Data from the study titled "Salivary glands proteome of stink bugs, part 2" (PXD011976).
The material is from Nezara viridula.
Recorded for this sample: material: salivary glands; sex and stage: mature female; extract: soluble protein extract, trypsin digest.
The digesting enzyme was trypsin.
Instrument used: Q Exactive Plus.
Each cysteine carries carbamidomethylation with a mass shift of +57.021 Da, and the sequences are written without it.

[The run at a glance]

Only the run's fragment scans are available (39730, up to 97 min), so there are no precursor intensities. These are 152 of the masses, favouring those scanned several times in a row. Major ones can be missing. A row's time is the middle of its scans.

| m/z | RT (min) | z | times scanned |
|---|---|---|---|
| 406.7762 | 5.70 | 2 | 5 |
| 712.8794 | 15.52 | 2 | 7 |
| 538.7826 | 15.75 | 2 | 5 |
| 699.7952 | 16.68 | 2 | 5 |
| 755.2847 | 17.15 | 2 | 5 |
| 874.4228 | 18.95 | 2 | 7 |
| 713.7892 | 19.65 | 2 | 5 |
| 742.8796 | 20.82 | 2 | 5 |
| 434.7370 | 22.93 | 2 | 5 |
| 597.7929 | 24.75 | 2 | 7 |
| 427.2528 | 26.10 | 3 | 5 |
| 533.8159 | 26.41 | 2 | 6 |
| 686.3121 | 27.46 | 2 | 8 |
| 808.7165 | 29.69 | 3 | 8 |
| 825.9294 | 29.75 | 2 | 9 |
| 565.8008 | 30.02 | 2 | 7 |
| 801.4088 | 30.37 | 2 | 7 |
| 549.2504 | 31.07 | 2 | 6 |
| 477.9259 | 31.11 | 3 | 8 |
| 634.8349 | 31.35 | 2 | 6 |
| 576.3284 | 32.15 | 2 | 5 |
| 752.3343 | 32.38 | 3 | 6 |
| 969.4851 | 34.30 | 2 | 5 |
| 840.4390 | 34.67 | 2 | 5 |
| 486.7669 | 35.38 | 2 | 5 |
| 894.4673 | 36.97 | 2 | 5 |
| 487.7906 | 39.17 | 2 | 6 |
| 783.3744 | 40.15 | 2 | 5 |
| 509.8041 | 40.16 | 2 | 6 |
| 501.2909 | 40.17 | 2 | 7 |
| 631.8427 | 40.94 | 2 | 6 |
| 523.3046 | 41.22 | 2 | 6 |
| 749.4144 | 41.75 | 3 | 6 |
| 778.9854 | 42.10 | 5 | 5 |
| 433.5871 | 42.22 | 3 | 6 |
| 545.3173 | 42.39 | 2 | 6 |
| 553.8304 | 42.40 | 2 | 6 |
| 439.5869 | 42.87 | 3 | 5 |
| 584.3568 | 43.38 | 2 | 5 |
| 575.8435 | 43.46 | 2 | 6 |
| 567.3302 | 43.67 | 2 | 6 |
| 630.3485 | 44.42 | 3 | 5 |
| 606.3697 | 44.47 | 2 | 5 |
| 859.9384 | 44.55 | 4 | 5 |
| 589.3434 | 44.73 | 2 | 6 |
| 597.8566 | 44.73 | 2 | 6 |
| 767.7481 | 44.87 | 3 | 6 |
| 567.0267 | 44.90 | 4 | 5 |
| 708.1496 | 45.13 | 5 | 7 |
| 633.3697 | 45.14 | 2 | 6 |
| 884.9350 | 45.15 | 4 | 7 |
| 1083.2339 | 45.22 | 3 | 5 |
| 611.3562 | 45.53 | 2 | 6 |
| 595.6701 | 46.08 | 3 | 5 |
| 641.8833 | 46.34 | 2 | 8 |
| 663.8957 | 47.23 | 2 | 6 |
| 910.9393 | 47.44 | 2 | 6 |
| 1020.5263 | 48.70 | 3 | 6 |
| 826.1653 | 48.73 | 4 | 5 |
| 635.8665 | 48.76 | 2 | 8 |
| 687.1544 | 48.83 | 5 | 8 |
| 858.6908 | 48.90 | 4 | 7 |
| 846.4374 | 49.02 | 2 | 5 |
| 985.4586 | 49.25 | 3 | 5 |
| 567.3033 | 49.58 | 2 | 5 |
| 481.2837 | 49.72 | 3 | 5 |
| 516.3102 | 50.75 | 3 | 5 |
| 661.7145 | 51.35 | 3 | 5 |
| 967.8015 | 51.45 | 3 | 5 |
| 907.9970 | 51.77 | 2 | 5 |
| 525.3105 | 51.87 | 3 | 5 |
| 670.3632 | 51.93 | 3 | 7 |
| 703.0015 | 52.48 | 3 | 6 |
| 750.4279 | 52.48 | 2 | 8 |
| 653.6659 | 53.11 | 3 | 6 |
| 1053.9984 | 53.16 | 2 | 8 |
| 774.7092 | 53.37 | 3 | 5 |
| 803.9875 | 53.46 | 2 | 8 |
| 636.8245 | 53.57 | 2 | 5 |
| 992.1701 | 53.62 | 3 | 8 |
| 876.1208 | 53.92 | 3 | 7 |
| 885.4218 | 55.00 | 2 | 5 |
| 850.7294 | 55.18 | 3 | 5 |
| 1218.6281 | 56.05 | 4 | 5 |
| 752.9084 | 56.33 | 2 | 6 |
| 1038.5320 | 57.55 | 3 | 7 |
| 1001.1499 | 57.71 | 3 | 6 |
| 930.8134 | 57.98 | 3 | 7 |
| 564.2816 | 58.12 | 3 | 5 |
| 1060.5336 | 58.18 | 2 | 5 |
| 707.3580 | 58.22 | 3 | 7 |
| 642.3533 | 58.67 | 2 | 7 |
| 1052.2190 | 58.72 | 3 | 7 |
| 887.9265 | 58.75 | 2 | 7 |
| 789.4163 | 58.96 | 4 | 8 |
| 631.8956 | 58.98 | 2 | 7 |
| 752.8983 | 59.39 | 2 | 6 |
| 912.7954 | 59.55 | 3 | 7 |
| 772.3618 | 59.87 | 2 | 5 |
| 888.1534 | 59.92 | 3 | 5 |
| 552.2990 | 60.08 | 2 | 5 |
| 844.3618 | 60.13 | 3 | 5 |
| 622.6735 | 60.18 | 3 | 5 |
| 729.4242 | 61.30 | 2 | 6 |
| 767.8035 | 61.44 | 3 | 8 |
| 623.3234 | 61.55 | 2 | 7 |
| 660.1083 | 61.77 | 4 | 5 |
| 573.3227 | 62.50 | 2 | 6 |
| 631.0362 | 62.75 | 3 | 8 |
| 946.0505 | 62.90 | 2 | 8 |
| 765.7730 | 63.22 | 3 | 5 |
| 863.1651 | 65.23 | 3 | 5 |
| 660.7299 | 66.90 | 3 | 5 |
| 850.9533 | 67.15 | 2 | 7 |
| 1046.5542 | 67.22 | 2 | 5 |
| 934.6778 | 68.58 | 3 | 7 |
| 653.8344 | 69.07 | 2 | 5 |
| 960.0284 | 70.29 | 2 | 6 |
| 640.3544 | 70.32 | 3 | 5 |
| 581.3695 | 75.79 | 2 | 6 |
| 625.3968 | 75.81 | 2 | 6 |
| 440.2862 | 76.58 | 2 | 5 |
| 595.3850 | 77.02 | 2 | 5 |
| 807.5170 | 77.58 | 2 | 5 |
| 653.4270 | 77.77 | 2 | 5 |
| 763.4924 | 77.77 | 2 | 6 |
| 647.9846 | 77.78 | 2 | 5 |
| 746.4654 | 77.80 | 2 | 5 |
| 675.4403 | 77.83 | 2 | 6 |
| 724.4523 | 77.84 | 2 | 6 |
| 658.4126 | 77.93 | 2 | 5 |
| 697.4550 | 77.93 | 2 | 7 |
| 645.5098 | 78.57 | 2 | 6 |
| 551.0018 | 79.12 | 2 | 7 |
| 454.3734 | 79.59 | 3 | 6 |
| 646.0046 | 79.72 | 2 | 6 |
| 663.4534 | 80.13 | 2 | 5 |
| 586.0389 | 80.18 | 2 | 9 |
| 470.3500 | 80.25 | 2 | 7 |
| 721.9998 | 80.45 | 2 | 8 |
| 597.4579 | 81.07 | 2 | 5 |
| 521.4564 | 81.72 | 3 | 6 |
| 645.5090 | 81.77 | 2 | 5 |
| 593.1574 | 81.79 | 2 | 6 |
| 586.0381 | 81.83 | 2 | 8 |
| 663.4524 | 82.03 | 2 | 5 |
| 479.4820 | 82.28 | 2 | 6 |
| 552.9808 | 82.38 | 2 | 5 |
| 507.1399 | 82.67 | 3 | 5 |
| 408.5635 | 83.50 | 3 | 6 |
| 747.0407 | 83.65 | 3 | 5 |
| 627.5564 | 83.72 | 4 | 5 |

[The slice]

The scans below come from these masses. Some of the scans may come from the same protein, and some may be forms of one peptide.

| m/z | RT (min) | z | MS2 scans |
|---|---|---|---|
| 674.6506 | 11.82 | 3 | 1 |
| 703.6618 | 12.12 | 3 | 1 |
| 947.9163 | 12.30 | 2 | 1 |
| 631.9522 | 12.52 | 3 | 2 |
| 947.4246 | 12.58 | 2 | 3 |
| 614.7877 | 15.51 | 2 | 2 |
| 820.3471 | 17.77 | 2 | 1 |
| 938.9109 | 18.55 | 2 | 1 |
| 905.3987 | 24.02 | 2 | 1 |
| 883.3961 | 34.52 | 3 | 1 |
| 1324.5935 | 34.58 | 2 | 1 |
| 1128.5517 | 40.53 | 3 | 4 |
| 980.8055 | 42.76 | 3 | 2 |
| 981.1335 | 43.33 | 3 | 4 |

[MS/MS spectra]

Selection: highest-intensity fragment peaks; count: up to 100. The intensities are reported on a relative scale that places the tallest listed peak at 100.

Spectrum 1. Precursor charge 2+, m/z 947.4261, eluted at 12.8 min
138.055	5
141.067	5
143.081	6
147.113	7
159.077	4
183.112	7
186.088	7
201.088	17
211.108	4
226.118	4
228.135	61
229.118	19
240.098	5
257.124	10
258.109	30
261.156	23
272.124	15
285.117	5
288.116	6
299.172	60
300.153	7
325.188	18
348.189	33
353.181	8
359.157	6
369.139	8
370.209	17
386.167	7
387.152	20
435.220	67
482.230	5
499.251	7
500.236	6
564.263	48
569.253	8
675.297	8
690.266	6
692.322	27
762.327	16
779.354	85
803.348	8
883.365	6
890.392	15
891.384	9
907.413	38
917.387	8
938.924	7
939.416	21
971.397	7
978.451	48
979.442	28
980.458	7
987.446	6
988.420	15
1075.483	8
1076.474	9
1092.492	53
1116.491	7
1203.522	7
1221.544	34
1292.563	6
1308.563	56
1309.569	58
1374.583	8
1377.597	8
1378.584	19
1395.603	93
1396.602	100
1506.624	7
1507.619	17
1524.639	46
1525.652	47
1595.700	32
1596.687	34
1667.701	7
Possible peptides:
1. LNAAESSENAQSQESSNK (99%)
Source protein: Uncharacterized protein (NEZAVI_LOCUS13122, A0A9P0MRR1)
Ion assignments: AA internal = 143.081 | y1 = 147.113 | NA internal = 186.088 | AE internal = 201.088 | b2-NH3 = 211.108 | b2 = 228.135 | QE-H2O internal = 240.098 | NAA internal = 257.124 | QE internal = 258.109 | y2 = 261.156 | AAE internal = 272.124 | b3 = 299.172 | y3 = 348.189 | b4-NH3 = 353.181 | AAES internal = 359.157 | b4 = 370.209 | NAAE internal = 386.167 | y4 = 435.220 | b5-NH3 = 482.230 | b5 = 499.251 | y5 = 564.263 | b6-NH3 = 569.253 | y6-NH3 = 675.297 | y6 = 692.322 | y7-NH3 = 762.327 | y7 = 779.354 | y8-NH3 = 890.392 | y8 = 907.413 | y9 = 978.451 | b10 = 987.446 | y10 = 1092.492 | y11-H2O = 1203.522 | y11 = 1221.544 | y12 = 1308.563 | y12 isotope = 1309.569 | y13-H2O = 1377.597 | y13-NH3 = 1378.584 | y13 = 1395.603 | y13 isotope = 1396.602 | y14-H2O = 1506.624 | y14-NH3 = 1507.619 | y14 = 1524.639 | y14 isotope = 1525.652

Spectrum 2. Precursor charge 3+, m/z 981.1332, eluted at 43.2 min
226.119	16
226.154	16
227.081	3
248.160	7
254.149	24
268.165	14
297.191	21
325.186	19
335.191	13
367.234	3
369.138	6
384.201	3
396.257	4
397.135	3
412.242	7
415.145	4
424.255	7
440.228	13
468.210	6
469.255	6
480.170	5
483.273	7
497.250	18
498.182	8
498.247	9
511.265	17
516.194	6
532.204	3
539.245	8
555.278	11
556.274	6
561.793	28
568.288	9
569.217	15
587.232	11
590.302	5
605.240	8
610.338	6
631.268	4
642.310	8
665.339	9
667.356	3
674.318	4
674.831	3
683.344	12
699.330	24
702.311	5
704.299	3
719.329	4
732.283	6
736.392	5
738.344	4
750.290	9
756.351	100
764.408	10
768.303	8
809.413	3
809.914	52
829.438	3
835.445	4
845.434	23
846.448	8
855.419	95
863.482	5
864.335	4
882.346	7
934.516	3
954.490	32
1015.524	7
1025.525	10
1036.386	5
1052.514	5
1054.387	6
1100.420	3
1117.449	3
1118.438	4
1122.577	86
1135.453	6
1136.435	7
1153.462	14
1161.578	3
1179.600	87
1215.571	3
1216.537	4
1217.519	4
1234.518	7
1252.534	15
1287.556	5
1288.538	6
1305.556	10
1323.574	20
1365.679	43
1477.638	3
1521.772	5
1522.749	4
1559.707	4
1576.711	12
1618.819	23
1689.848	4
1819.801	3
Possible peptides:
1. EDSTTAYNN(deam)GVVAPGVWGPAVVGGSGYSTK (95%)
Source protein: Uncharacterized protein (NEZAVI_LOCUS13122, A0A9P0MRR1)
Ion assignments: APG internal = 226.119 | y2 = 248.160 | PGV internal = 254.149 | VAP internal = 268.165 | VAPG internal = 325.186 | y3 = 335.191 | VVAP internal = 367.234 | b4-H2O = 415.145 | PAVVG internal = 424.255 | PGVW internal = 440.228 | PGVWG internal = 497.250 | b5-H2O = 516.194 | y5 = 555.278 | y12++ = 561.793 | b6-H2O = 587.232 | y13++ = 590.302 | b6 = 605.240 | y6 = 642.310 | y14-NH3++ = 674.831 | y14++ = 683.344 | y7 = 699.330 | y8-H2O = 738.344 | b7-H2O = 750.290 | y8 = 756.351 | b7 = 768.303 | y17++ = 809.914 | y18++ = 845.434 | y9 = 855.419 | b8-H2O = 864.335 | b8 = 882.346 | y10 = 954.490 | y11 = 1025.525 | b10-H2O = 1036.386 | b10 = 1054.387 | y12 = 1122.577 | b11-H2O = 1135.453 | b11-NH3 = 1136.435 | b11 = 1153.462 | y13-H2O = 1161.578 | y13 = 1179.600 | b12-H2O = 1234.518 | b12 = 1252.534 | b13-H2O = 1305.556 | b13 = 1323.574 | y14 = 1365.679 | b15 = 1477.638 | y16 = 1521.772 | b16 = 1576.711 | y17 = 1618.819 | y18 = 1689.848 | b18 = 1819.801

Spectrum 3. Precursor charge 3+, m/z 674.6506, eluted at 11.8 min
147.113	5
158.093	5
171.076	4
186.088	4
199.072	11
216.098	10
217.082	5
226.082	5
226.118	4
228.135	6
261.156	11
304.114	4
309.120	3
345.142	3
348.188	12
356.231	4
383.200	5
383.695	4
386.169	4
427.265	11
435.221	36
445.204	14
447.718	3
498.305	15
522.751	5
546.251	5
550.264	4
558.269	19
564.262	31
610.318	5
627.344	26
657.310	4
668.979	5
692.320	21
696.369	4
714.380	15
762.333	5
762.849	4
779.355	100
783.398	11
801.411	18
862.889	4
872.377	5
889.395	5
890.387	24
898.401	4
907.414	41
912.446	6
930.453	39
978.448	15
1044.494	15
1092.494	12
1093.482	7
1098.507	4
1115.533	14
Against scan 1, this peptide measures about 128.09 Da heavier. Shared peaks include that scan's y3, y4, y5, y6, y7, y8, y9 and y10. Moved by the same mass: scan 1's b2 to 356.231 (b3 here), b3 to 427.265 (b4 here), b4 to 498.305 (b5 here), b5 to 627.344 (b6 here), b10 to 1115.533 (b11 here).
Possible peptides:
1. KLNAAESSENAQSQESSNK (99%)
Source protein: Uncharacterized protein (NEZAVI_LOCUS13122, A0A9P0MRR1)
Ion assignments: y1 = 147.113 | NA-CO internal = 158.093 | NA internal = 186.088 | ES-H2O internal = 199.072 | QS internal = 216.098 | ES internal = 217.082 | LN internal = 228.135 | y2 = 261.156 | ESS internal = 304.114 | SQE internal = 345.142 | y3 = 348.188 | b3 = 356.231 | NAAE internal = 386.169 | b4 = 427.265 | y4 = 435.221 | y8-H2O++ = 445.204 | b5 = 498.305 | b10++ = 522.751 | y5-H2O = 546.251 | b11++ = 558.269 | y5 = 564.262 | b6-NH3 = 610.318 | b6 = 627.344 | b13-NH3++ = 657.310 | prec-NH3+++ = 668.979 | y6 = 692.320 | b7-H2O = 696.369 | b7 = 714.380 | y7-NH3 = 762.333 | y7 = 779.355 | b8-H2O = 783.398 | b8 = 801.411 | y8-H2O = 889.395 | y8-NH3 = 890.387 | y8 = 907.414 | b9-H2O = 912.446 | b9 = 930.453 | y9 = 978.448 | b10 = 1044.494 | y10 = 1092.494 | b11-NH3 = 1098.507 | b11 = 1115.533

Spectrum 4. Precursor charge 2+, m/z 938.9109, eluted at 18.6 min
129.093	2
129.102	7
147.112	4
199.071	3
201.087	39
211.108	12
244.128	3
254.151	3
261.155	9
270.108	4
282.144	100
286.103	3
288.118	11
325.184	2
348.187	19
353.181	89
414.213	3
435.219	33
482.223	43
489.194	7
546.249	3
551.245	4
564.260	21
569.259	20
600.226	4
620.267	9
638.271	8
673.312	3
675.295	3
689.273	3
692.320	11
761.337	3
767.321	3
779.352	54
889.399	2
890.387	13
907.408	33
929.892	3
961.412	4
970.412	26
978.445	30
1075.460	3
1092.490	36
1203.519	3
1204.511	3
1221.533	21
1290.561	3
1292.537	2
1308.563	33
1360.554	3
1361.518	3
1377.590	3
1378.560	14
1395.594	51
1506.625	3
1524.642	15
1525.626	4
Relative to scan 1, this peptide measures about 17.03 Da lighter. Shared peaks include scan 1's y7, y8, y9, y10, y11, y12, y13 and y14. Shifted by that mass: scan 1's b2 to 211.108, b3 to 282.144, b4 to 353.181, b5 to 482.223, b10 to 970.412.
Possible peptides:
1. LN(-nh3)AAESSENAQSQESSNK (75%)
Source protein: Uncharacterized protein (NEZAVI_LOCUS13122, A0A9P0MRR1), if the peptide is right
Ion assignments: y1-H2O = 129.102 | y1 = 147.112 | AE internal = 201.087 | b2 = 211.108 | y2-NH3 = 244.128 | a3 = 254.151 | y2 = 261.155 | AES-H2O internal = 270.108 | b3 = 282.144 | AES internal = 288.118 | a4 = 325.184 | y3 = 348.187 | b4 = 353.181 | y4 = 435.219 | b5 = 482.223 | y5-H2O = 546.249 | b6-H2O = 551.245 | y5 = 564.260 | b6 = 569.259 | b7-H2O = 638.271 | y6-NH3 = 675.295 | y6 = 692.320 | y7-H2O = 761.337 | b8-H2O = 767.321 | y7 = 779.352 | y8-H2O = 889.399 | y8-NH3 = 890.387 | y8 = 907.408 | y9-NH3 = 961.412 | b10 = 970.412 | y9 = 978.445 | y10-NH3 = 1075.460 | y10 = 1092.490 | y11-H2O = 1203.519 | y11-NH3 = 1204.511 | y11 = 1221.533 | y12-H2O = 1290.561 | y12 = 1308.563 | y13-H2O = 1377.590 | y13-NH3 = 1378.560 | y13 = 1395.594 | y14-H2O = 1506.625 | y14 = 1524.642

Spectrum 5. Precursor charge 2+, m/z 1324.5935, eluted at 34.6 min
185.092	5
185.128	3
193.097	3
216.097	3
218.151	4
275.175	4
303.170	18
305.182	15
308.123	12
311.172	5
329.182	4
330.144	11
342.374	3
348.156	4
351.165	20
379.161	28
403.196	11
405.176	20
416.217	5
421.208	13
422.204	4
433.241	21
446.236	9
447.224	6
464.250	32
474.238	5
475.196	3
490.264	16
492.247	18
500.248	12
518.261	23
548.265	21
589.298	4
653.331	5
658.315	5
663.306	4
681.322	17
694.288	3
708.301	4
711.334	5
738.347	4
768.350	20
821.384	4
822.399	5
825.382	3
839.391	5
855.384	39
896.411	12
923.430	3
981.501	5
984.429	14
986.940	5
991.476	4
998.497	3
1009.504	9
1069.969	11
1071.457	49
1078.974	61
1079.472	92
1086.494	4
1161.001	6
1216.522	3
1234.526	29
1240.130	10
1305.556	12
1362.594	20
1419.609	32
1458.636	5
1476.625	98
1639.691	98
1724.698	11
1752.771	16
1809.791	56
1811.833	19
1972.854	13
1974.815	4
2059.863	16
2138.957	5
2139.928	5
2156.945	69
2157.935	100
Possible peptides:
1. IASGYPSYGIYGGGAYSESGYDQSAK (99%)
Source protein: Uncharacterized protein (NEZAVI_LOCUS13122, A0A9P0MRR1)
Ion assignments: PS internal = 185.092 | b2 = 185.128 | QS internal = 216.097 | y2 = 218.151 | y3 = 305.182 | SGY internal = 308.123 | b4-H2O = 311.172 | b4 = 329.182 | YPS-H2O internal = 330.144 | YPS internal = 348.156 | ASGY internal = 379.161 | SGYP internal = 405.176 | y4-NH3 = 416.217 | SYGI internal = 421.208 | y4 = 433.241 | a5 = 464.250 | b5-H2O = 474.238 | b5 = 492.247 | PSYGI internal = 518.261 | y5 = 548.265 | b6 = 589.298 | b7-H2O = 658.315 | PSYGIY internal = 681.322 | y6 = 711.334 | y7 = 768.350 | b8-H2O = 821.384 | b8 = 839.391 | y8 = 855.384 | b9 = 896.411 | a10 = 981.501 | y9 = 984.429 | y19++ = 986.940 | b10-H2O = 991.476 | b10 = 1009.504 | y21-H2O++ = 1069.969 | y10 = 1071.457 | y21++ = 1078.974 | y21++ isotope = 1079.472 | y11-H2O = 1216.522 | y11 = 1234.526 | y12 = 1305.556 | y13 = 1362.594 | y14 = 1419.609 | y15-H2O = 1458.636 | y15 = 1476.625 | y16 = 1639.691 | y17 = 1752.771 | y18 = 1809.791 | y19 = 1972.854 | y20 = 2059.863 | y21-H2O = 2138.957 | y21-NH3 = 2139.928 | y21 = 2156.945 | y21 isotope = 2157.935

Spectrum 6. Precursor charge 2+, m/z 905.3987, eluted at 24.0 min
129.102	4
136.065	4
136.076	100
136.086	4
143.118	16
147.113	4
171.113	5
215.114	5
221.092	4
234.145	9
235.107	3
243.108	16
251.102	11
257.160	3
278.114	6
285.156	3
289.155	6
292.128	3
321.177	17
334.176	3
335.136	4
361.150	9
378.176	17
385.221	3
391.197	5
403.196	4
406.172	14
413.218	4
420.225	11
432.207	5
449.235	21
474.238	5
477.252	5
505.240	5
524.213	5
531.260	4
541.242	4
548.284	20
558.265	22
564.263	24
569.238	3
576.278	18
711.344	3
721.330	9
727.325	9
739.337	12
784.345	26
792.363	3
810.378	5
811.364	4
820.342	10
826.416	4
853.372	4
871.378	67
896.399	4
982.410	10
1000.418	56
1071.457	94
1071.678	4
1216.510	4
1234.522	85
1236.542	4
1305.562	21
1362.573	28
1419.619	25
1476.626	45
Compared with scan 5, this peptide measures about 838.39 Da lighter. The peaks in common include that scan's y10, y11, y12, y13, y14 and y15. Moved by the same mass: scan 5's b10 to 171.113 (b2 here).
Possible peptides:
1. GIYGGGAYSESGYDQSAK (98%)
Source protein: Uncharacterized protein (NEZAVI_LOCUS13122, A0A9P0MRR1)
Ion assignments: y1-H2O = 129.102 | imm(Y) = 136.076 | a2 = 143.118 | y1 = 147.113 | b2 = 171.113 | YG internal = 221.092 | AY internal = 235.107 | GGGA internal = 243.108 | YS internal = 251.102 | YGG internal = 278.114 | GAY internal = 292.128 | b3 = 334.176 | YGGG internal = 335.136 | b4 = 391.197 | b6 = 505.240 | a7 = 548.284 | b7-H2O = 558.265 | b7 = 576.278 | a8 = 711.344 | b8-H2O = 721.330 | b8 = 739.337 | y16++ = 820.342 | prec-H2O++ = 896.399 | y10 = 1071.457 | y11-H2O = 1216.510 | y11 = 1234.522 | y12 = 1305.562 | y13 = 1362.573 | y14 = 1419.619 | y15 = 1476.626

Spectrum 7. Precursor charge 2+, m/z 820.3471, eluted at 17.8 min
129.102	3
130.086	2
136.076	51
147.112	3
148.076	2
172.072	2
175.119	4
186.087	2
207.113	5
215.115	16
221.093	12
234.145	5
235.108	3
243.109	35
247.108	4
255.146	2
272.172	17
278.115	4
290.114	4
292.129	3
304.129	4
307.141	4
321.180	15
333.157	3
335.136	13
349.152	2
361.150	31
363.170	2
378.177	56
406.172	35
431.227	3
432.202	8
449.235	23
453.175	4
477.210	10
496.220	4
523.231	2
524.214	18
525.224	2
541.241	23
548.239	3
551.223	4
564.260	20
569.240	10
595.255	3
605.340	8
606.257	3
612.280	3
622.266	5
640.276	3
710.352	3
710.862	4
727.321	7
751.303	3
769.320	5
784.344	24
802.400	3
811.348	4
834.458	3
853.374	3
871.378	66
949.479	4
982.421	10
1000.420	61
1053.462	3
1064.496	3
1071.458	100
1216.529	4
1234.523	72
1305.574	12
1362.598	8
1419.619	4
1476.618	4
Compared with scan 6, this peptide measures about 170.10 Da lighter. Recurring here: that scan's y1, y10, y11, y12, y13, y14 and y15. Moved by the same mass: scan 6's b4 to 221.093 (b2 here), b6 to 335.136 (b4 here), b7 to 406.172 (b5 here), b8 to 569.240 (b6 here).
Possible peptides:
1. YGGGAYSESGYDQSAK (90%)
Source protein: Uncharacterized protein (NEZAVI_LOCUS13122, A0A9P0MRR1)
Ion assignments: y1-H2O = 129.102 | y1-NH3 = 130.086 | imm(Y) = 136.076 | y1 = 147.112 | GGG internal = 172.072 | GGA internal = 186.087 | b2 = 221.093 | GGGA internal = 243.109 | b3 = 278.115 | GAY internal = 292.129 | a4 = 307.141 | b4 = 335.136 | GGAY internal = 349.152 | a5 = 378.177 | b5 = 406.172 | a6 = 541.241 | b6-H2O = 551.223 | b6 = 569.240 | prec-H2O++ = 811.348 | y10-H2O = 1053.462 | y10 = 1071.458 | y11-H2O = 1216.529 | y11 = 1234.523 | y12 = 1305.574 | y13 = 1362.598 | y14 = 1419.619 | y15 = 1476.618

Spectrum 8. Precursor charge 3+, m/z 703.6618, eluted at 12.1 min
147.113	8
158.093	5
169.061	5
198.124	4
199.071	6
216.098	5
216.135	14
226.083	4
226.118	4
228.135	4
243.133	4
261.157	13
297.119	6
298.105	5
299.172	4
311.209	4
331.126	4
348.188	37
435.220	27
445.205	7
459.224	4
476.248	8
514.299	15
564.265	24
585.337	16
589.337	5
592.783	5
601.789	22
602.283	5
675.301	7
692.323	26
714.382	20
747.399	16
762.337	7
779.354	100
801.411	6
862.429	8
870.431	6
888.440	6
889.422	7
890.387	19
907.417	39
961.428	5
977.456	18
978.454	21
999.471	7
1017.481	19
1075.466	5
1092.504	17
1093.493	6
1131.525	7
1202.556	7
Relative to scan 3, this peptide measures about 87.03 Da heavier. The peaks in common include that scan's y3, y4, y5, y6, y7, y8, y9 and y10. Moved by the same mass: that scan's b4 to 514.299 (b5 here), b5 to 585.337 (b6 here), b6 to 714.382 (b7 here), b7 to 801.411 (b8 here), b8 to 888.440 (b9 here).
Possible peptides:
1. SKLNAAESSENAQSQESSNK (99%)
Source protein: Uncharacterized protein (NEZAVI_LOCUS13122, A0A9P0MRR1)
Ion assignments: y1 = 147.113 | b2-H2O = 198.124 | QS internal = 216.098 | b2 = 216.135 | LN internal = 228.135 | y2 = 261.157 | LNA internal = 299.172 | b3-H2O = 311.209 | SEN internal = 331.126 | y3 = 348.188 | y4 = 435.220 | y8-H2O++ = 445.205 | b5 = 514.299 | y5 = 564.265 | b6 = 585.337 | b12-H2O++ = 592.783 | b12++ = 601.789 | y6-NH3 = 675.301 | y6 = 692.323 | b7 = 714.382 | y7-NH3 = 762.337 | y7 = 779.354 | b8 = 801.411 | b9-H2O = 870.431 | b9 = 888.440 | y8-NH3 = 890.387 | y8 = 907.417 | y9-NH3 = 961.428 | y9 = 978.454 | b10-H2O = 999.471 | b10 = 1017.481 | y10-NH3 = 1075.466 | y10 = 1092.504 | b11 = 1131.525 | b12 = 1202.556

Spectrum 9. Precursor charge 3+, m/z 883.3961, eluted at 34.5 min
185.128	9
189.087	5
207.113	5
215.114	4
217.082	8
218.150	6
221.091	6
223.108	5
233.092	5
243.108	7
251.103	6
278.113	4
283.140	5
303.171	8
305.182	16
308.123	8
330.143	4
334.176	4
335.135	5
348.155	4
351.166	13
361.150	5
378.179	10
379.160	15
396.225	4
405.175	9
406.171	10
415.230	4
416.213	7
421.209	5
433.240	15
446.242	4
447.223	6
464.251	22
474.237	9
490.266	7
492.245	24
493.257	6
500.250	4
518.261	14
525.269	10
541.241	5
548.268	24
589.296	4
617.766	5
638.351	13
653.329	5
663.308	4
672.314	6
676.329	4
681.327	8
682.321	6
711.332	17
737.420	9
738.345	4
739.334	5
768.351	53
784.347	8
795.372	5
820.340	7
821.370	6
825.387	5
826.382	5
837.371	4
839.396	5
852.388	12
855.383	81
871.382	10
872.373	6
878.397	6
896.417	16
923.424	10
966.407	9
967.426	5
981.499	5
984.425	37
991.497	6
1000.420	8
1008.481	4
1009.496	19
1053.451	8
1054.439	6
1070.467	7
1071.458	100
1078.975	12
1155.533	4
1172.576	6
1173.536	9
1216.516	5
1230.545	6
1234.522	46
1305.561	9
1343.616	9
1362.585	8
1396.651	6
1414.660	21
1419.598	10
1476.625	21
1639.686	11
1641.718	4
Same neutral mass as scan 5, at another charge and at about the same time. The peaks in common include that scan's y10, y11, y12, y13, y14, y15, y16 and y21++.
Possible peptides:
1. IASGYPSYGIYGGGAYSESGYDQSAK (99%)
Source protein: Uncharacterized protein (NEZAVI_LOCUS13122, A0A9P0MRR1)
Ion assignments: b2 = 185.128 | SE-CO internal = 189.087 | SE internal = 217.082 | y2 = 218.150 | GY internal = 221.091 | SY-CO internal = 223.108 | SY-H2O internal = 233.092 | GGGA internal = 243.108 | SY internal = 251.103 | YGG internal = 278.113 | y3 = 305.182 | SGY internal = 308.123 | YPS-H2O internal = 330.143 | YGI internal = 334.176 | YGGG internal = 335.135 | YPS internal = 348.155 | ASGY internal = 379.160 | SGYP internal = 405.175 | y4-H2O = 415.230 | y4-NH3 = 416.213 | SYGI internal = 421.209 | y4 = 433.240 | a5 = 464.251 | b5-H2O = 474.237 | b5 = 492.245 | PSYGI internal = 518.261 | y5 = 548.268 | b6 = 589.296 | y11++ = 617.766 | b7 = 676.329 | PSYGIY internal = 681.327 | y6 = 711.332 | y7 = 768.351 | y16++ = 820.340 | y8-H2O = 837.371 | b8 = 839.396 | y8 = 855.383 | b9-H2O = 878.397 | b9 = 896.417 | y9-H2O = 966.407 | a10 = 981.499 | y9 = 984.425 | b10-H2O = 991.497 | b10 = 1009.496 | y10-H2O = 1053.451 | y10-NH3 = 1054.439 | y21-NH3++ = 1070.467 | y10 = 1071.458 | y21++ = 1078.975 | y11-H2O = 1216.516 | y11 = 1234.522 | y12 = 1305.561 | b14 = 1343.616 | y13 = 1362.585 | b15-H2O = 1396.651 | b15 = 1414.660 | y14 = 1419.598 | y15 = 1476.625 | y16 = 1639.686

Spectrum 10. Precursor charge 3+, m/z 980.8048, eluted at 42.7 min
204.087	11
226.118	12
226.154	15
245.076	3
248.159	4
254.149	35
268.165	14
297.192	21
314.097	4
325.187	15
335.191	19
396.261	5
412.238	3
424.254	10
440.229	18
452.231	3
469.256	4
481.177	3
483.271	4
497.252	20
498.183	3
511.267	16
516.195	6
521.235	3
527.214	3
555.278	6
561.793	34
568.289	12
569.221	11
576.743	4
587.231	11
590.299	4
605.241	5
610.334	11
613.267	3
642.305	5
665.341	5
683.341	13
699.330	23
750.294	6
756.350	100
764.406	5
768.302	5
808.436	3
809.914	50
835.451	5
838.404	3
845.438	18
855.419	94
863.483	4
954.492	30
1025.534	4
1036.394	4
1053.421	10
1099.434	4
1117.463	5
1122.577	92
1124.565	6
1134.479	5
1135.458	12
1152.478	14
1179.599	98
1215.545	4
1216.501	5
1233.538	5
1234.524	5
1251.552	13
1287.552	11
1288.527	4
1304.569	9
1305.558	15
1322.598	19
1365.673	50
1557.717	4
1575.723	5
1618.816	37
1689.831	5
Relative to scan 2, the neutral mass is about 0.99 Da lighter. The peaks in common include scan 2's y12++, y13, y13++, y14, y14++, y17, y17++ and y18++. Moved by the same mass: scan 2's b10 to 1053.421, b11 to 1152.478, b12 to 1251.552, b13 to 1322.598, b16 to 1575.723.
Possible peptides:
1. EDSTTAYNNGVVAPGVWGPAVVGGSGYSTK (99%)
Source protein: Uncharacterized protein (NEZAVI_LOCUS13122, A0A9P0MRR1)
Ion assignments: APG internal = 226.118 | b2 = 245.076 | y2 = 248.159 | PGV internal = 254.149 | VAP internal = 268.165 | b3-H2O = 314.097 | VAPG internal = 325.187 | y3 = 335.191 | PAVVG internal = 424.254 | PGVW internal = 440.229 | PGVWG internal = 497.252 | b5-H2O = 516.195 | y5 = 555.278 | y12++ = 561.793 | b6-H2O = 587.231 | y13++ = 590.299 | b6 = 605.241 | y6 = 642.305 | y14++ = 683.341 | y7 = 699.330 | b7-H2O = 750.294 | y8 = 756.350 | b7 = 768.302 | y17++ = 809.914 | y9-NH3 = 838.404 | y18++ = 845.438 | y9 = 855.419 | y10 = 954.492 | y11 = 1025.534 | b10-NH3 = 1036.394 | b10 = 1053.421 | y12 = 1122.577 | b11-H2O = 1134.479 | b11-NH3 = 1135.458 | b11 = 1152.478 | y13 = 1179.599 | b12-H2O = 1233.538 | b12-NH3 = 1234.524 | b12 = 1251.552 | b13-H2O = 1304.569 | b13-NH3 = 1305.558 | b13 = 1322.598 | y14 = 1365.673 | b16-H2O = 1557.717 | b16 = 1575.723 | y17 = 1618.816

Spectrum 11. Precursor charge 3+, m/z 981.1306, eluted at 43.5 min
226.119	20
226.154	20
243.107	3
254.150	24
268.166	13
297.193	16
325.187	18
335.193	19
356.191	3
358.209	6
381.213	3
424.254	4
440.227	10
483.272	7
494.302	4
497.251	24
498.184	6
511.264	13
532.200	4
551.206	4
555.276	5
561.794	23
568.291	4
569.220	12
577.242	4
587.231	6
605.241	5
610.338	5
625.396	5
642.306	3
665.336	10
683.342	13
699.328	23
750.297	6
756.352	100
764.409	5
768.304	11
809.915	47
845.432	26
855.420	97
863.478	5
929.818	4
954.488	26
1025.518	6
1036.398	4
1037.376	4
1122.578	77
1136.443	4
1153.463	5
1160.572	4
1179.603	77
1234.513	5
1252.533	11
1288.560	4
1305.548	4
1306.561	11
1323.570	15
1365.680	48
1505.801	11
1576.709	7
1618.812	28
Same precursor as scan 2 and at about the same time. The peaks in common include scan 2's y12, y12++, y13, y14, y14++, y17, y17++ and y18++.
Possible peptides:
1. EDSTTAYNN(deam)GVVAPGVWGPAVVGGSGYSTK (80%)
2. EDSTTAYN(deam)NGVVAPGVWGPAVVGGSGYSTK (20%)
Positional isomers that this scan does not fully resolve.
Source protein: Uncharacterized protein (NEZAVI_LOCUS13122, A0A9P0MRR1)
Ion assignments for the leading candidate: APG internal = 226.119 | PGV internal = 254.150 | VAP internal = 268.166 | VAPG internal = 325.187 | y3 = 335.193 | PAVVG internal = 424.254 | PGVW internal = 440.227 | PGVWG internal = 497.251 | y5 = 555.276 | y12++ = 561.794 | a6 = 577.242 | b6-H2O = 587.231 | b6 = 605.241 | y6 = 642.306 | y14++ = 683.342 | y7 = 699.328 | b7-H2O = 750.297 | y8 = 756.352 | b7 = 768.304 | y17++ = 809.915 | y18++ = 845.432 | y9 = 855.420 | y10 = 954.488 | y11 = 1025.518 | b10-NH3 = 1037.376 | y12 = 1122.578 | b11-NH3 = 1136.443 | b11 = 1153.463 | y24-NH3++ = 1160.572 | y13 = 1179.603 | b12-H2O = 1234.513 | b12 = 1252.533 | b13-H2O = 1305.548 | b13 = 1323.570 | y14 = 1365.680 | b16 = 1576.709 | y17 = 1618.812

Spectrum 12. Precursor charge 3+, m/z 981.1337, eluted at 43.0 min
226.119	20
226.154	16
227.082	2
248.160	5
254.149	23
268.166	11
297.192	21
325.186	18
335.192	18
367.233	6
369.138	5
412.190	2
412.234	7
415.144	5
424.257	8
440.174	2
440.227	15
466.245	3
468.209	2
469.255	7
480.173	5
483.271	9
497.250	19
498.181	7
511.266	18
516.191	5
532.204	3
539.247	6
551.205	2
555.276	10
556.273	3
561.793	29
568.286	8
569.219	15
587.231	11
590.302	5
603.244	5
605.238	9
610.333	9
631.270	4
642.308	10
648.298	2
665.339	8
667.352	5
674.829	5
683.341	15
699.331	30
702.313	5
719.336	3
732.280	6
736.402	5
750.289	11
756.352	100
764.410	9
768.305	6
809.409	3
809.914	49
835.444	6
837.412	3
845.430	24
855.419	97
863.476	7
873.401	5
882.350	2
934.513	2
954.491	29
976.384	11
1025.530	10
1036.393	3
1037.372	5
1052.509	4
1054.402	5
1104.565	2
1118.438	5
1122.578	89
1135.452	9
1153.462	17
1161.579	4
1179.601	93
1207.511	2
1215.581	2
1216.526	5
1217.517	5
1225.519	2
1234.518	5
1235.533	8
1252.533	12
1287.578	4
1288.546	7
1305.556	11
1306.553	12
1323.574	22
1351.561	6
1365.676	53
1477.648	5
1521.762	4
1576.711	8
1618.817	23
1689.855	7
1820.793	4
Same precursor as scan 2 and at about the same time. The peaks in common include scan 2's y13++, y14, y14++, y16, y17, y17++, y18 and y18++.
Possible peptides:
1. EDSTTAYNN(deam)GVVAPGVWGPAVVGGSGYSTK (90%)
2. EDSTTAYN(deam)NGVVAPGVWGPAVVGGSGYSTK (5%)
Positional isomers that this scan does not fully resolve.
Source protein: Uncharacterized protein (NEZAVI_LOCUS13122, A0A9P0MRR1)
Ion assignments for the leading candidate: APG internal = 226.119 | y2 = 248.160 | PGV internal = 254.149 | VAP internal = 268.166 | VAPG internal = 325.186 | y3 = 335.192 | VVAP internal = 367.233 | b4-H2O = 415.144 | PAVVG internal = 424.257 | PGVW internal = 440.227 | PGVWG internal = 497.250 | b5-H2O = 516.191 | y5 = 555.276 | y12++ = 561.793 | b6-H2O = 587.231 | y13++ = 590.302 | b6 = 605.238 | y6 = 642.308 | y14-NH3++ = 674.829 | y14++ = 683.341 | y7 = 699.331 | b7-H2O = 750.289 | y8 = 756.352 | b7 = 768.305 | y17++ = 809.914 | y9-H2O = 837.412 | y18++ = 845.430 | y9 = 855.419 | b8 = 882.350 | y10 = 954.491 | y11 = 1025.530 | b10-H2O = 1036.393 | b10-NH3 = 1037.372 | b10 = 1054.402 | y12-H2O = 1104.565 | y12 = 1122.578 | b11-H2O = 1135.452 | b11 = 1153.462 | y13-H2O = 1161.579 | y13 = 1179.601 | b12-H2O = 1234.518 | b12 = 1252.533 | b13-H2O = 1305.556 | b13-NH3 = 1306.553 | b13 = 1323.574 | y14 = 1365.676 | b15 = 1477.648 | y16 = 1521.762 | b16 = 1576.711 | y17 = 1618.817 | y18 = 1689.855

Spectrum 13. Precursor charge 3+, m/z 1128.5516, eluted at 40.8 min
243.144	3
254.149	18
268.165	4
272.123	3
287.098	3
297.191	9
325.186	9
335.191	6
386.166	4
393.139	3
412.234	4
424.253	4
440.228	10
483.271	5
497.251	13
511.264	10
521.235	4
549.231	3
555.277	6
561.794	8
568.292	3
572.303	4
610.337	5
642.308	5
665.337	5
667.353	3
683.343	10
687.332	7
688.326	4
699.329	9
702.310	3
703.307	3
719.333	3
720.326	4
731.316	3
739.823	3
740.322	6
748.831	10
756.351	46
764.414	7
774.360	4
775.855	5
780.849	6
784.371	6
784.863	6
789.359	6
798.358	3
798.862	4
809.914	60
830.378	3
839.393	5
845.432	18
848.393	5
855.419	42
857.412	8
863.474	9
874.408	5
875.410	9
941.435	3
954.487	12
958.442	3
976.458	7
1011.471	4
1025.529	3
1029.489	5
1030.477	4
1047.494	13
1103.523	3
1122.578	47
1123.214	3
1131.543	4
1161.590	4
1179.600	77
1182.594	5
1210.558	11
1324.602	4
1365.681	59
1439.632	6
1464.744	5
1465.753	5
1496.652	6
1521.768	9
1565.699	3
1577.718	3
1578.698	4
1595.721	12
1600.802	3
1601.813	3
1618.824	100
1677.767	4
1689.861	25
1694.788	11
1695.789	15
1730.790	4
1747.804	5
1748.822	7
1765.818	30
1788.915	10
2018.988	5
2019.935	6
Against scan 12, the neutral mass is about 442.25 Da heavier. Shared peaks include that scan's y13, y14, y14++, y16, y17, y17++, y18 and y18++. Moved by the same mass: scan 12's b6 to 1047.494 (b10 here), b7 to 1210.558 (b11 here), b8 to 1324.602 (b12 here), b10 to 1496.652 (b14 here), b11 to 1595.721 (b15 here).
Possible peptides:
1. SLNKEDSTTAYNN(deam)GVVAPGVWGPAVVGGSGYSTK (98%)
Source protein: Uncharacterized protein (NEZAVI_LOCUS13122, A0A9P0MRR1)
Ion assignments: NK internal = 243.144 | PGV internal = 254.149 | VAP internal = 268.165 | N(deam)GV internal = 272.123 | NN(deam)G internal = 287.098 | VAPG internal = 325.186 | y3 = 335.191 | NN(deam)GV internal = 386.166 | YNN(deam) internal = 393.139 | PAVVG internal = 424.253 | PGVW internal = 440.228 | PGVWG internal = 497.251 | y5 = 555.277 | y12++ = 561.794 | b5 = 572.303 | y6 = 642.308 | y14++ = 683.343 | b6 = 687.332 | y7 = 699.329 | b14-H2O++ = 739.823 | b14-NH3++ = 740.322 | b14++ = 748.831 | y8 = 756.351 | b7 = 774.360 | b15-H2O++ = 789.359 | b15++ = 798.358 | b15++ isotope = 798.862 | y17++ = 809.914 | y18++ = 845.432 | y9 = 855.419 | b17-H2O++ = 874.408 | b8 = 875.410 | y10 = 954.487 | b9-H2O = 958.442 | b9 = 976.458 | y11 = 1025.529 | b10-H2O = 1029.489 | b10-NH3 = 1030.477 | b10 = 1047.494 | y12 = 1122.578 | b22++ = 1131.543 | y13-H2O = 1161.590 | y13 = 1179.600 | b11 = 1210.558 | b12 = 1324.602 | y14 = 1365.681 | b13 = 1439.632 | y15 = 1464.744 | y15 isotope = 1465.753 | b14 = 1496.652 | y16 = 1521.768 | b15-H2O = 1577.718 | b15-NH3 = 1578.698 | b15 = 1595.721 | y17-H2O = 1600.802 | y17-H2O isotope = 1601.813 | y17 = 1618.824 | b16-NH3 = 1677.767 | y18 = 1689.861 | b16 = 1694.788 | b16 isotope = 1695.789 | b17-H2O = 1747.804 | b17-H2O isotope = 1748.822 | b17 = 1765.818 | y19 = 1788.915

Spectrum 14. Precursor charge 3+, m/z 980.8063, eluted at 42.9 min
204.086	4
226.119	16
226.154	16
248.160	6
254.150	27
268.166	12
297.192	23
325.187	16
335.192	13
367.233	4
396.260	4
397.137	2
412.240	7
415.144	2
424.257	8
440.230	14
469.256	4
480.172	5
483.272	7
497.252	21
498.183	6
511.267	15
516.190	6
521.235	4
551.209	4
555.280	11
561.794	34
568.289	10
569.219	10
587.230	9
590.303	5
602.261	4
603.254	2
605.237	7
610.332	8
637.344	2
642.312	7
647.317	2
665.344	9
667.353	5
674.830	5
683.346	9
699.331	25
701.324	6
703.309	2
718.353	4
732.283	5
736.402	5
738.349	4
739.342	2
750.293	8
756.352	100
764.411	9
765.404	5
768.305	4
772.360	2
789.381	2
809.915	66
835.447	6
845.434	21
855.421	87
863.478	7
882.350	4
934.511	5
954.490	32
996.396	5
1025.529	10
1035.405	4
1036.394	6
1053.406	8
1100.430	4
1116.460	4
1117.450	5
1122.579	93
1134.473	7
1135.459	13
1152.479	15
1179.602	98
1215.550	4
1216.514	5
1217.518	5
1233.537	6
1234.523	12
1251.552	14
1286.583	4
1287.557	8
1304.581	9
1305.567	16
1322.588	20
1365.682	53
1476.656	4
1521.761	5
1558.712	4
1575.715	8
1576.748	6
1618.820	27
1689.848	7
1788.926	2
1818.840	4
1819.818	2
Same precursor as scan 10 and at about the same time. Recurring here: that scan's y12++, y13, y13++, y14, y14++, y17, y17++ and y18++.
Possible peptides:
1. EDSTTAYNNGVVAPGVWGPAVVGGSGYSTK (99%)
Source protein: Uncharacterized protein (NEZAVI_LOCUS13122, A0A9P0MRR1)
Ion assignments: APG internal = 226.119 | y2 = 248.160 | PGV internal = 254.150 | VAP internal = 268.166 | VAPG internal = 325.187 | y3 = 335.192 | VVAP internal = 367.233 | b4-H2O = 415.144 | PAVVG internal = 424.257 | PGVW internal = 440.230 | PGVWG internal = 497.252 | b5-H2O = 516.190 | y5 = 555.280 | y12++ = 561.794 | b6-H2O = 587.230 | y13++ = 590.303 | b6 = 605.237 | y6 = 642.312 | y14-NH3++ = 674.830 | y14++ = 683.346 | y7 = 699.331 | y8-H2O = 738.349 | b7-H2O = 750.293 | y8 = 756.352 | b7 = 768.305 | y17++ = 809.915 | y18++ = 845.434 | y9 = 855.421 | b8 = 882.350 | y10 = 954.490 | b9 = 996.396 | y11 = 1025.529 | b10-H2O = 1035.405 | b10-NH3 = 1036.394 | b10 = 1053.406 | y12 = 1122.579 | b11-H2O = 1134.473 | b11-NH3 = 1135.459 | b11 = 1152.479 | y13 = 1179.602 | b12-H2O = 1233.537 | b12-NH3 = 1234.523 | b12 = 1251.552 | b13-H2O = 1304.581 | b13-NH3 = 1305.567 | b13 = 1322.588 | y14 = 1365.682 | b15 = 1476.656 | y16 = 1521.761 | b16-NH3 = 1558.712 | b16 = 1575.715 | y17 = 1618.820 | y18 = 1689.848 | y19 = 1788.926 | b18 = 1818.840

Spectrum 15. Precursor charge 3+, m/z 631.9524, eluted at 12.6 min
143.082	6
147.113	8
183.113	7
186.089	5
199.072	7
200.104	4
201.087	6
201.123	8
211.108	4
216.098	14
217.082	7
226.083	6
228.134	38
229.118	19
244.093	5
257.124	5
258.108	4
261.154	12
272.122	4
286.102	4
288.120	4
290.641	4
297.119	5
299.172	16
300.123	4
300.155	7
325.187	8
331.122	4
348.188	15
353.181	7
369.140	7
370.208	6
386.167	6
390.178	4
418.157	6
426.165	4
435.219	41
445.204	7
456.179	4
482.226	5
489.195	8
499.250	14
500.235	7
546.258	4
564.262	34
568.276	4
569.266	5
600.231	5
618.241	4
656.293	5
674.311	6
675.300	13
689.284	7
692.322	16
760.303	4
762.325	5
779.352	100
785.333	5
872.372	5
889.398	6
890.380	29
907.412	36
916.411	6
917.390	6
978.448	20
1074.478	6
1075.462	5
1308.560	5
The same neutral mass as scan 1, at another charge and at about the same time. Recurring here: that scan's y3, y4, y5, y6, y7, y8, y9 and y12.
Possible peptides:
1. LNAAESSENAQSQESSNK (99%)
Source protein: Uncharacterized protein (NEZAVI_LOCUS13122, A0A9P0MRR1)
Ion assignments: AA internal = 143.082 | y1 = 147.113 | NA internal = 186.089 | ES-H2O internal = 199.072 | AQ internal = 200.104 | AE internal = 201.087 | b2-NH3 = 211.108 | QS internal = 216.098 | ES internal = 217.082 | EN-H2O internal = 226.083 | b2 = 228.134 | EN internal = 244.093 | NAA internal = 257.124 | QE internal = 258.108 | y2 = 261.154 | AAE internal = 272.122 | AES internal = 288.120 | b3 = 299.172 | SEN internal = 331.122 | y3 = 348.188 | b4-NH3 = 353.181 | b4 = 370.208 | NAAE internal = 386.167 | y7++ = 390.178 | SSEN internal = 418.157 | y4 = 435.219 | y8-H2O++ = 445.204 | b5-NH3 = 482.226 | b5 = 499.250 | y5 = 564.262 | b6-H2O = 568.276 | b7-NH3 = 656.293 | y6-H2O = 674.311 | y6-NH3 = 675.300 | y6 = 692.322 | y7-NH3 = 762.325 | y7 = 779.352 | b8-NH3 = 785.333 | y8-H2O = 889.398 | y8-NH3 = 890.380 | y8 = 907.412 | y9 = 978.448 | y10-H2O = 1074.478 | y10-NH3 = 1075.462 | y12 = 1308.560

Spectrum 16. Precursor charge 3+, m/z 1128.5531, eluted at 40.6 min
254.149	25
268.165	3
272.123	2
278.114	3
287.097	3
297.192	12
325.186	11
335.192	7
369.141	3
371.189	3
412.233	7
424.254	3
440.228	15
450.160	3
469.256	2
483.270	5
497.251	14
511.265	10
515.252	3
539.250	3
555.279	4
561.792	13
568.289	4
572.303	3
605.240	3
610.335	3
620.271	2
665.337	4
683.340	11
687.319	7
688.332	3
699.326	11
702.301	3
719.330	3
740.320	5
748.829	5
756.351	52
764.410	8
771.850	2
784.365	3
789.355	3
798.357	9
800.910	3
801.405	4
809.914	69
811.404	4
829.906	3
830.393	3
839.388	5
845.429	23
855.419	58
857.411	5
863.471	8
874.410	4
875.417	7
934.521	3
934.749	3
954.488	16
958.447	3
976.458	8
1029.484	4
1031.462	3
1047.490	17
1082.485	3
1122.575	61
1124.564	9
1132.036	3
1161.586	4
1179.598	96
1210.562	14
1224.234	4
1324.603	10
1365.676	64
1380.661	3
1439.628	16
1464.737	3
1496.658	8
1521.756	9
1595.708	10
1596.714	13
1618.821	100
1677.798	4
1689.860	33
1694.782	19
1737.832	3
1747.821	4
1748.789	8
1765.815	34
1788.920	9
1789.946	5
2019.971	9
Same precursor as scan 13 and at about the same time. Shared peaks include that scan's y14++, y15, y16, y17, y17++, y18, y18++ and y19.
Possible peptides:
1. SLNKEDSTTAYNN(deam)GVVAPGVWGPAVVGGSGYSTK (98%)
Source protein: Uncharacterized protein (NEZAVI_LOCUS13122, A0A9P0MRR1)
Ion assignments: PGV internal = 254.149 | VAP internal = 268.165 | N(deam)GV internal = 272.123 | YN internal = 278.114 | NN(deam)G internal = 287.097 | VAPG internal = 325.186 | y3 = 335.192 | N(deam)GVV internal = 371.189 | PAVVG internal = 424.254 | PGVW internal = 440.228 | YNN(deam)G internal = 450.160 | PGVWG internal = 497.251 | b10-H2O++ = 515.252 | y5 = 555.279 | y12++ = 561.792 | b5 = 572.303 | y14++ = 683.340 | b6 = 687.319 | y7 = 699.326 | b14-NH3++ = 740.320 | b14++ = 748.829 | y8 = 756.351 | b15-H2O++ = 789.355 | b15++ = 798.357 | y17-H2O++ = 800.910 | y17-NH3++ = 801.405 | y17++ = 809.914 | b16-NH3++ = 839.388 | y18++ = 845.429 | y9 = 855.419 | b8-H2O = 857.411 | b17-H2O++ = 874.410 | b8 = 875.417 | y10 = 954.488 | b9-H2O = 958.447 | b9 = 976.458 | b10-H2O = 1029.484 | b10 = 1047.490 | y12 = 1122.575 | y13-H2O = 1161.586 | y13 = 1179.598 | b11 = 1210.562 | b12 = 1324.603 | y14 = 1365.676 | b13 = 1439.628 | y15 = 1464.737 | b14 = 1496.658 | y16 = 1521.756 | b15 = 1595.708 | b15 isotope = 1596.714 | y17 = 1618.821 | y18 = 1689.860 | b16 = 1694.782 | a17 = 1737.832 | b17-H2O = 1747.821 | b17-NH3 = 1748.789 | b17 = 1765.815 | y19 = 1788.920

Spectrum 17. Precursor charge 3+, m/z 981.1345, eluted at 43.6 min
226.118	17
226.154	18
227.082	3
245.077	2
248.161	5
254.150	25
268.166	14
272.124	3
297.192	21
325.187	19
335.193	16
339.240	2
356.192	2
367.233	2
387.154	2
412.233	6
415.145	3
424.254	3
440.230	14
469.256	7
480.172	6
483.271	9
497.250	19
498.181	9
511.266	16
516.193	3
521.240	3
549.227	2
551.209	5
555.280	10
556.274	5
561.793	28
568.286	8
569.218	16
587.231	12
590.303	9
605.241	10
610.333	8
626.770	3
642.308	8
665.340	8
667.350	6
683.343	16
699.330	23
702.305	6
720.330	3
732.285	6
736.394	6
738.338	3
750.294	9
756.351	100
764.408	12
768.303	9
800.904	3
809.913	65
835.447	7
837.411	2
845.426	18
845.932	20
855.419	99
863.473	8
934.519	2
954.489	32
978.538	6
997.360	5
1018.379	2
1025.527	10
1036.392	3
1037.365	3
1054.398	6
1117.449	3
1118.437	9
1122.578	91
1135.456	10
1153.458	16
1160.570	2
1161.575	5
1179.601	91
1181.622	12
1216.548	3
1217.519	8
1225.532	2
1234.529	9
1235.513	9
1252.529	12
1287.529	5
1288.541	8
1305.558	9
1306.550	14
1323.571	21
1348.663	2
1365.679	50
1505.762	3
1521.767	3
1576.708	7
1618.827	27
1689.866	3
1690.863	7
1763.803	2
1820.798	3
The same precursor as scan 12. The peaks in common include that scan's y13++, y14, y14++, y16, y17, y17++, y18 and y18++.
Possible peptides:
1. EDSTTAYNN(deam)GVVAPGVWGPAVVGGSGYSTK (80%)
2. EDSTTAYN(deam)NGVVAPGVWGPAVVGGSGYSTK (20%)
Positional isomers that this scan does not fully resolve.
Source protein: Uncharacterized protein (NEZAVI_LOCUS13122, A0A9P0MRR1)
Ion assignments for the leading candidate: APG internal = 226.118 | b2 = 245.077 | y2 = 248.161 | PGV internal = 254.150 | VAP internal = 268.166 | N(deam)GV internal = 272.124 | VAPG internal = 325.187 | y3 = 335.193 | VVAP internal = 367.233 | b4-H2O = 415.145 | PAVVG internal = 424.254 | PGVW internal = 440.230 | PGVWG internal = 497.250 | b5-H2O = 516.193 | y5 = 555.280 | y12++ = 561.793 | b6-H2O = 587.231 | y13++ = 590.303 | b6 = 605.241 | y6 = 642.308 | y14++ = 683.343 | y7 = 699.330 | y8-H2O = 738.338 | b7-H2O = 750.294 | y8 = 756.351 | b7 = 768.303 | y17-H2O++ = 800.904 | y17++ = 809.913 | y9-H2O = 837.411 | y18++ = 845.426 | y18++ isotope = 845.932 | y9 = 855.419 | y10 = 954.489 | y11 = 1025.527 | b10-H2O = 1036.392 | b10-NH3 = 1037.365 | b10 = 1054.398 | y12 = 1122.578 | b11-H2O = 1135.456 | b11 = 1153.458 | y24-NH3++ = 1160.570 | y13 = 1179.601 | b12-H2O = 1234.529 | b12-NH3 = 1235.513 | b12 = 1252.529 | b13-H2O = 1305.558 | b13-NH3 = 1306.550 | b13 = 1323.571 | y14-NH3 = 1348.663 | y14 = 1365.679 | y16 = 1521.767 | b16 = 1576.708 | y17 = 1618.827 | y18 = 1689.866

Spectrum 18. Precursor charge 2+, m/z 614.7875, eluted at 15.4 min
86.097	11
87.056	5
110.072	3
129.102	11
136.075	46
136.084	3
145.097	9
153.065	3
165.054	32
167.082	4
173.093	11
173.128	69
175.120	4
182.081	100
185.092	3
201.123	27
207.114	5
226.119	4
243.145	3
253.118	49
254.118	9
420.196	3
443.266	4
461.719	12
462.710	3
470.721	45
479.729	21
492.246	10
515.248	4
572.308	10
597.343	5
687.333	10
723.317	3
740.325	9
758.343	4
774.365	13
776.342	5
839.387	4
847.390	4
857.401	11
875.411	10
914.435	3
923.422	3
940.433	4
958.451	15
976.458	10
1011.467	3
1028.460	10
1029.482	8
Against scan 13, the neutral mass is about 2155.07 Da lighter. Shared peaks include scan 13's b5, b6, b7, b8 and b9.
Possible peptides:
1. SLNKEDSTTAY (99%)
Source protein: Uncharacterized protein (NEZAVI_LOCUS13122, A0A9P0MRR1)
Ion assignments: imm(L/I) = 86.097 | imm(N) = 87.056 | imm(Y) = 136.075 | TA-CO internal = 145.097 | TA internal = 173.093 | a2 = 173.128 | y1 = 182.081 | b2 = 201.123 | NK internal = 243.145 | y2 = 253.118 | b4 = 443.266 | b9-H2O++ = 479.729 | b10-H2O++ = 515.248 | b5 = 572.308 | b6 = 687.333 | b7 = 774.365 | b8-H2O = 857.401 | b8 = 875.411 | b9-H2O = 958.451 | b9 = 976.458 | y9 = 1028.460 | b10-H2O = 1029.482

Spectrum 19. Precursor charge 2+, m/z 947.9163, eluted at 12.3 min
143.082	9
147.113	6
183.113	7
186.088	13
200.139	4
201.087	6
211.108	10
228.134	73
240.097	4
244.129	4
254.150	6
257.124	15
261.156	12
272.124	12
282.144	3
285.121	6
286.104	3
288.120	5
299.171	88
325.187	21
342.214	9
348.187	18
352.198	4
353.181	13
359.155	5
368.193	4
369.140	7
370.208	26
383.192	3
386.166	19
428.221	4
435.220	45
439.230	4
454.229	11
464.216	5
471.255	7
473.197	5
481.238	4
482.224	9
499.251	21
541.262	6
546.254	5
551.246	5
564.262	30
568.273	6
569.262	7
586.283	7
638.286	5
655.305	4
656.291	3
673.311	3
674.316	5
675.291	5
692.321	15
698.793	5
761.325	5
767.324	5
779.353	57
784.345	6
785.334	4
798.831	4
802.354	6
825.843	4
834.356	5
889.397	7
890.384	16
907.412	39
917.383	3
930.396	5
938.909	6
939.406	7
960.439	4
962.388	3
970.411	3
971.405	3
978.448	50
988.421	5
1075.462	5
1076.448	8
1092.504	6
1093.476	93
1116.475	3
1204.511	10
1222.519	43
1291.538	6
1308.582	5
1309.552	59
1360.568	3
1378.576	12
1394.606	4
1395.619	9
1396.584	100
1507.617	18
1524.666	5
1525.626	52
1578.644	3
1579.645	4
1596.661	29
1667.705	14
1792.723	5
Relative to scan 1, this peptide measures about 0.98 Da heavier. Shared peaks include that scan's y2, y3, y4, y5, y6, y7, y8 and y9. Moved by the same mass: that scan's b10 to 988.421, y10 to 1093.476, y11 to 1222.519, y12 to 1309.552, y13 to 1396.584.
Possible peptides:
1. LNAAESSEN(deam)AQSQESSNK (99%)
Source protein: Uncharacterized protein (NEZAVI_LOCUS13122, A0A9P0MRR1)
Ion assignments: AA internal = 143.082 | y1 = 147.113 | NA internal = 186.088 | a2 = 200.139 | AE internal = 201.087 | b2-NH3 = 211.108 | b2 = 228.134 | y2-NH3 = 244.129 | NAA internal = 257.124 | y2 = 261.156 | AAE internal = 272.124 | b3-NH3 = 282.144 | AES internal = 288.120 | b3 = 299.171 | a4 = 342.214 | y3 = 348.187 | b4-H2O = 352.198 | b4-NH3 = 353.181 | AAES internal = 359.155 | b4 = 370.208 | NAAE internal = 386.166 | y4 = 435.220 | a5 = 471.255 | QSQE internal = 473.197 | b5-H2O = 481.238 | b5-NH3 = 482.224 | b5 = 499.251 | y5-H2O = 546.254 | y5 = 564.262 | b6-H2O = 568.273 | b6-NH3 = 569.262 | b6 = 586.283 | b7-H2O = 655.305 | b7-NH3 = 656.291 | b7 = 673.311 | y6-H2O = 674.316 | y6-NH3 = 675.291 | y6 = 692.321 | y13++ = 698.793 | y7 = 779.353 | b8-H2O = 784.345 | b8-NH3 = 785.334 | y15++ = 798.831 | b8 = 802.354 | y16-NH3++ = 825.843 | y16++ = 834.356 | y8-H2O = 889.397 | y8-NH3 = 890.384 | y8 = 907.412 | b9 = 917.383 | prec-H2O++ = 938.909 | prec-NH3++ = 939.406 | y9-H2O = 960.439 | b10-H2O = 970.411 | y9 = 978.448 | b10 = 988.421 | y10-H2O = 1075.462 | y10-NH3 = 1076.448 | y10 = 1093.476 | b11 = 1116.475 | y11-H2O = 1204.511 | y11 = 1222.519 | y12-H2O = 1291.538 | y12 = 1309.552 | y13-H2O = 1378.576 | y13 = 1396.584 | y14-H2O = 1507.617 | y14 = 1525.626 | y15-H2O = 1578.644 | y15-NH3 = 1579.645 | y15 = 1596.661 | y16 = 1667.705

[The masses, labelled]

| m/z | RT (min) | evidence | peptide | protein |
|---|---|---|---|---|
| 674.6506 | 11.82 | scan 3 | KLNAAESSENAQSQESSNK | Uncharacterized protein (A0A9P0MRR1) |
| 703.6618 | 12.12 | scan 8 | SKLNAAESSENAQSQESSNK | Uncharacterized protein (A0A9P0MRR1) |
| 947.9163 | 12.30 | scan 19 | LNAAESSEN(deam)AQSQESSNK | Uncharacterized protein (A0A9P0MRR1) |
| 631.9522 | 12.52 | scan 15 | LNAAESSENAQSQESSNK | Uncharacterized protein (A0A9P0MRR1) |
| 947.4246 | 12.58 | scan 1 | LNAAESSENAQSQESSNK | Uncharacterized protein (A0A9P0MRR1) |
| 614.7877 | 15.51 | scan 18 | SLNKEDSTTAY | Uncharacterized protein (A0A9P0MRR1) |
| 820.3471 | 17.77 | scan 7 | YGGGAYSESGYDQSAK | Uncharacterized protein (A0A9P0MRR1) |
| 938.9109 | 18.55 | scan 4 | LN(-nh3)AAESSENAQSQESSNK (uncertain) | Uncharacterized protein (A0A9P0MRR1), if the peptide is right |
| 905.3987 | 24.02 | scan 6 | GIYGGGAYSESGYDQSAK | Uncharacterized protein (A0A9P0MRR1) |
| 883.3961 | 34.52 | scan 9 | IASGYPSYGIYGGGAYSESGYDQSAK | Uncharacterized protein (A0A9P0MRR1) |
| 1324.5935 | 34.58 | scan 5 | IASGYPSYGIYGGGAYSESGYDQSAK | Uncharacterized protein (A0A9P0MRR1) |
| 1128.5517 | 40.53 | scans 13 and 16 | SLNKEDSTTAYNN(deam)GVVAPGVWGPAVVGGSGYSTK | Uncharacterized protein (A0A9P0MRR1) |
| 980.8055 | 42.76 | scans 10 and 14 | EDSTTAYNNGVVAPGVWGPAVVGGSGYSTK | Uncharacterized protein (A0A9P0MRR1) |
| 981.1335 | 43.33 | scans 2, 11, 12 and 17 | EDSTTAYNN(deam)GVVAPGVWGPAVVGGSGYSTK | Uncharacterized protein (A0A9P0MRR1) |

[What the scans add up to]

- Scans 1, 2, 3, 5, 6, 7, 8, 9, 10, 11, 12, 13, 14, 15, 16, 17, 18 and 19: 9 peptides of Uncharacterized protein (NEZAVI_LOCUS13122, A0A9P0MRR1). These scans cover residues 203-236, 702-721 and 726-751 of its 785 residues. Scan 4 may belong here too.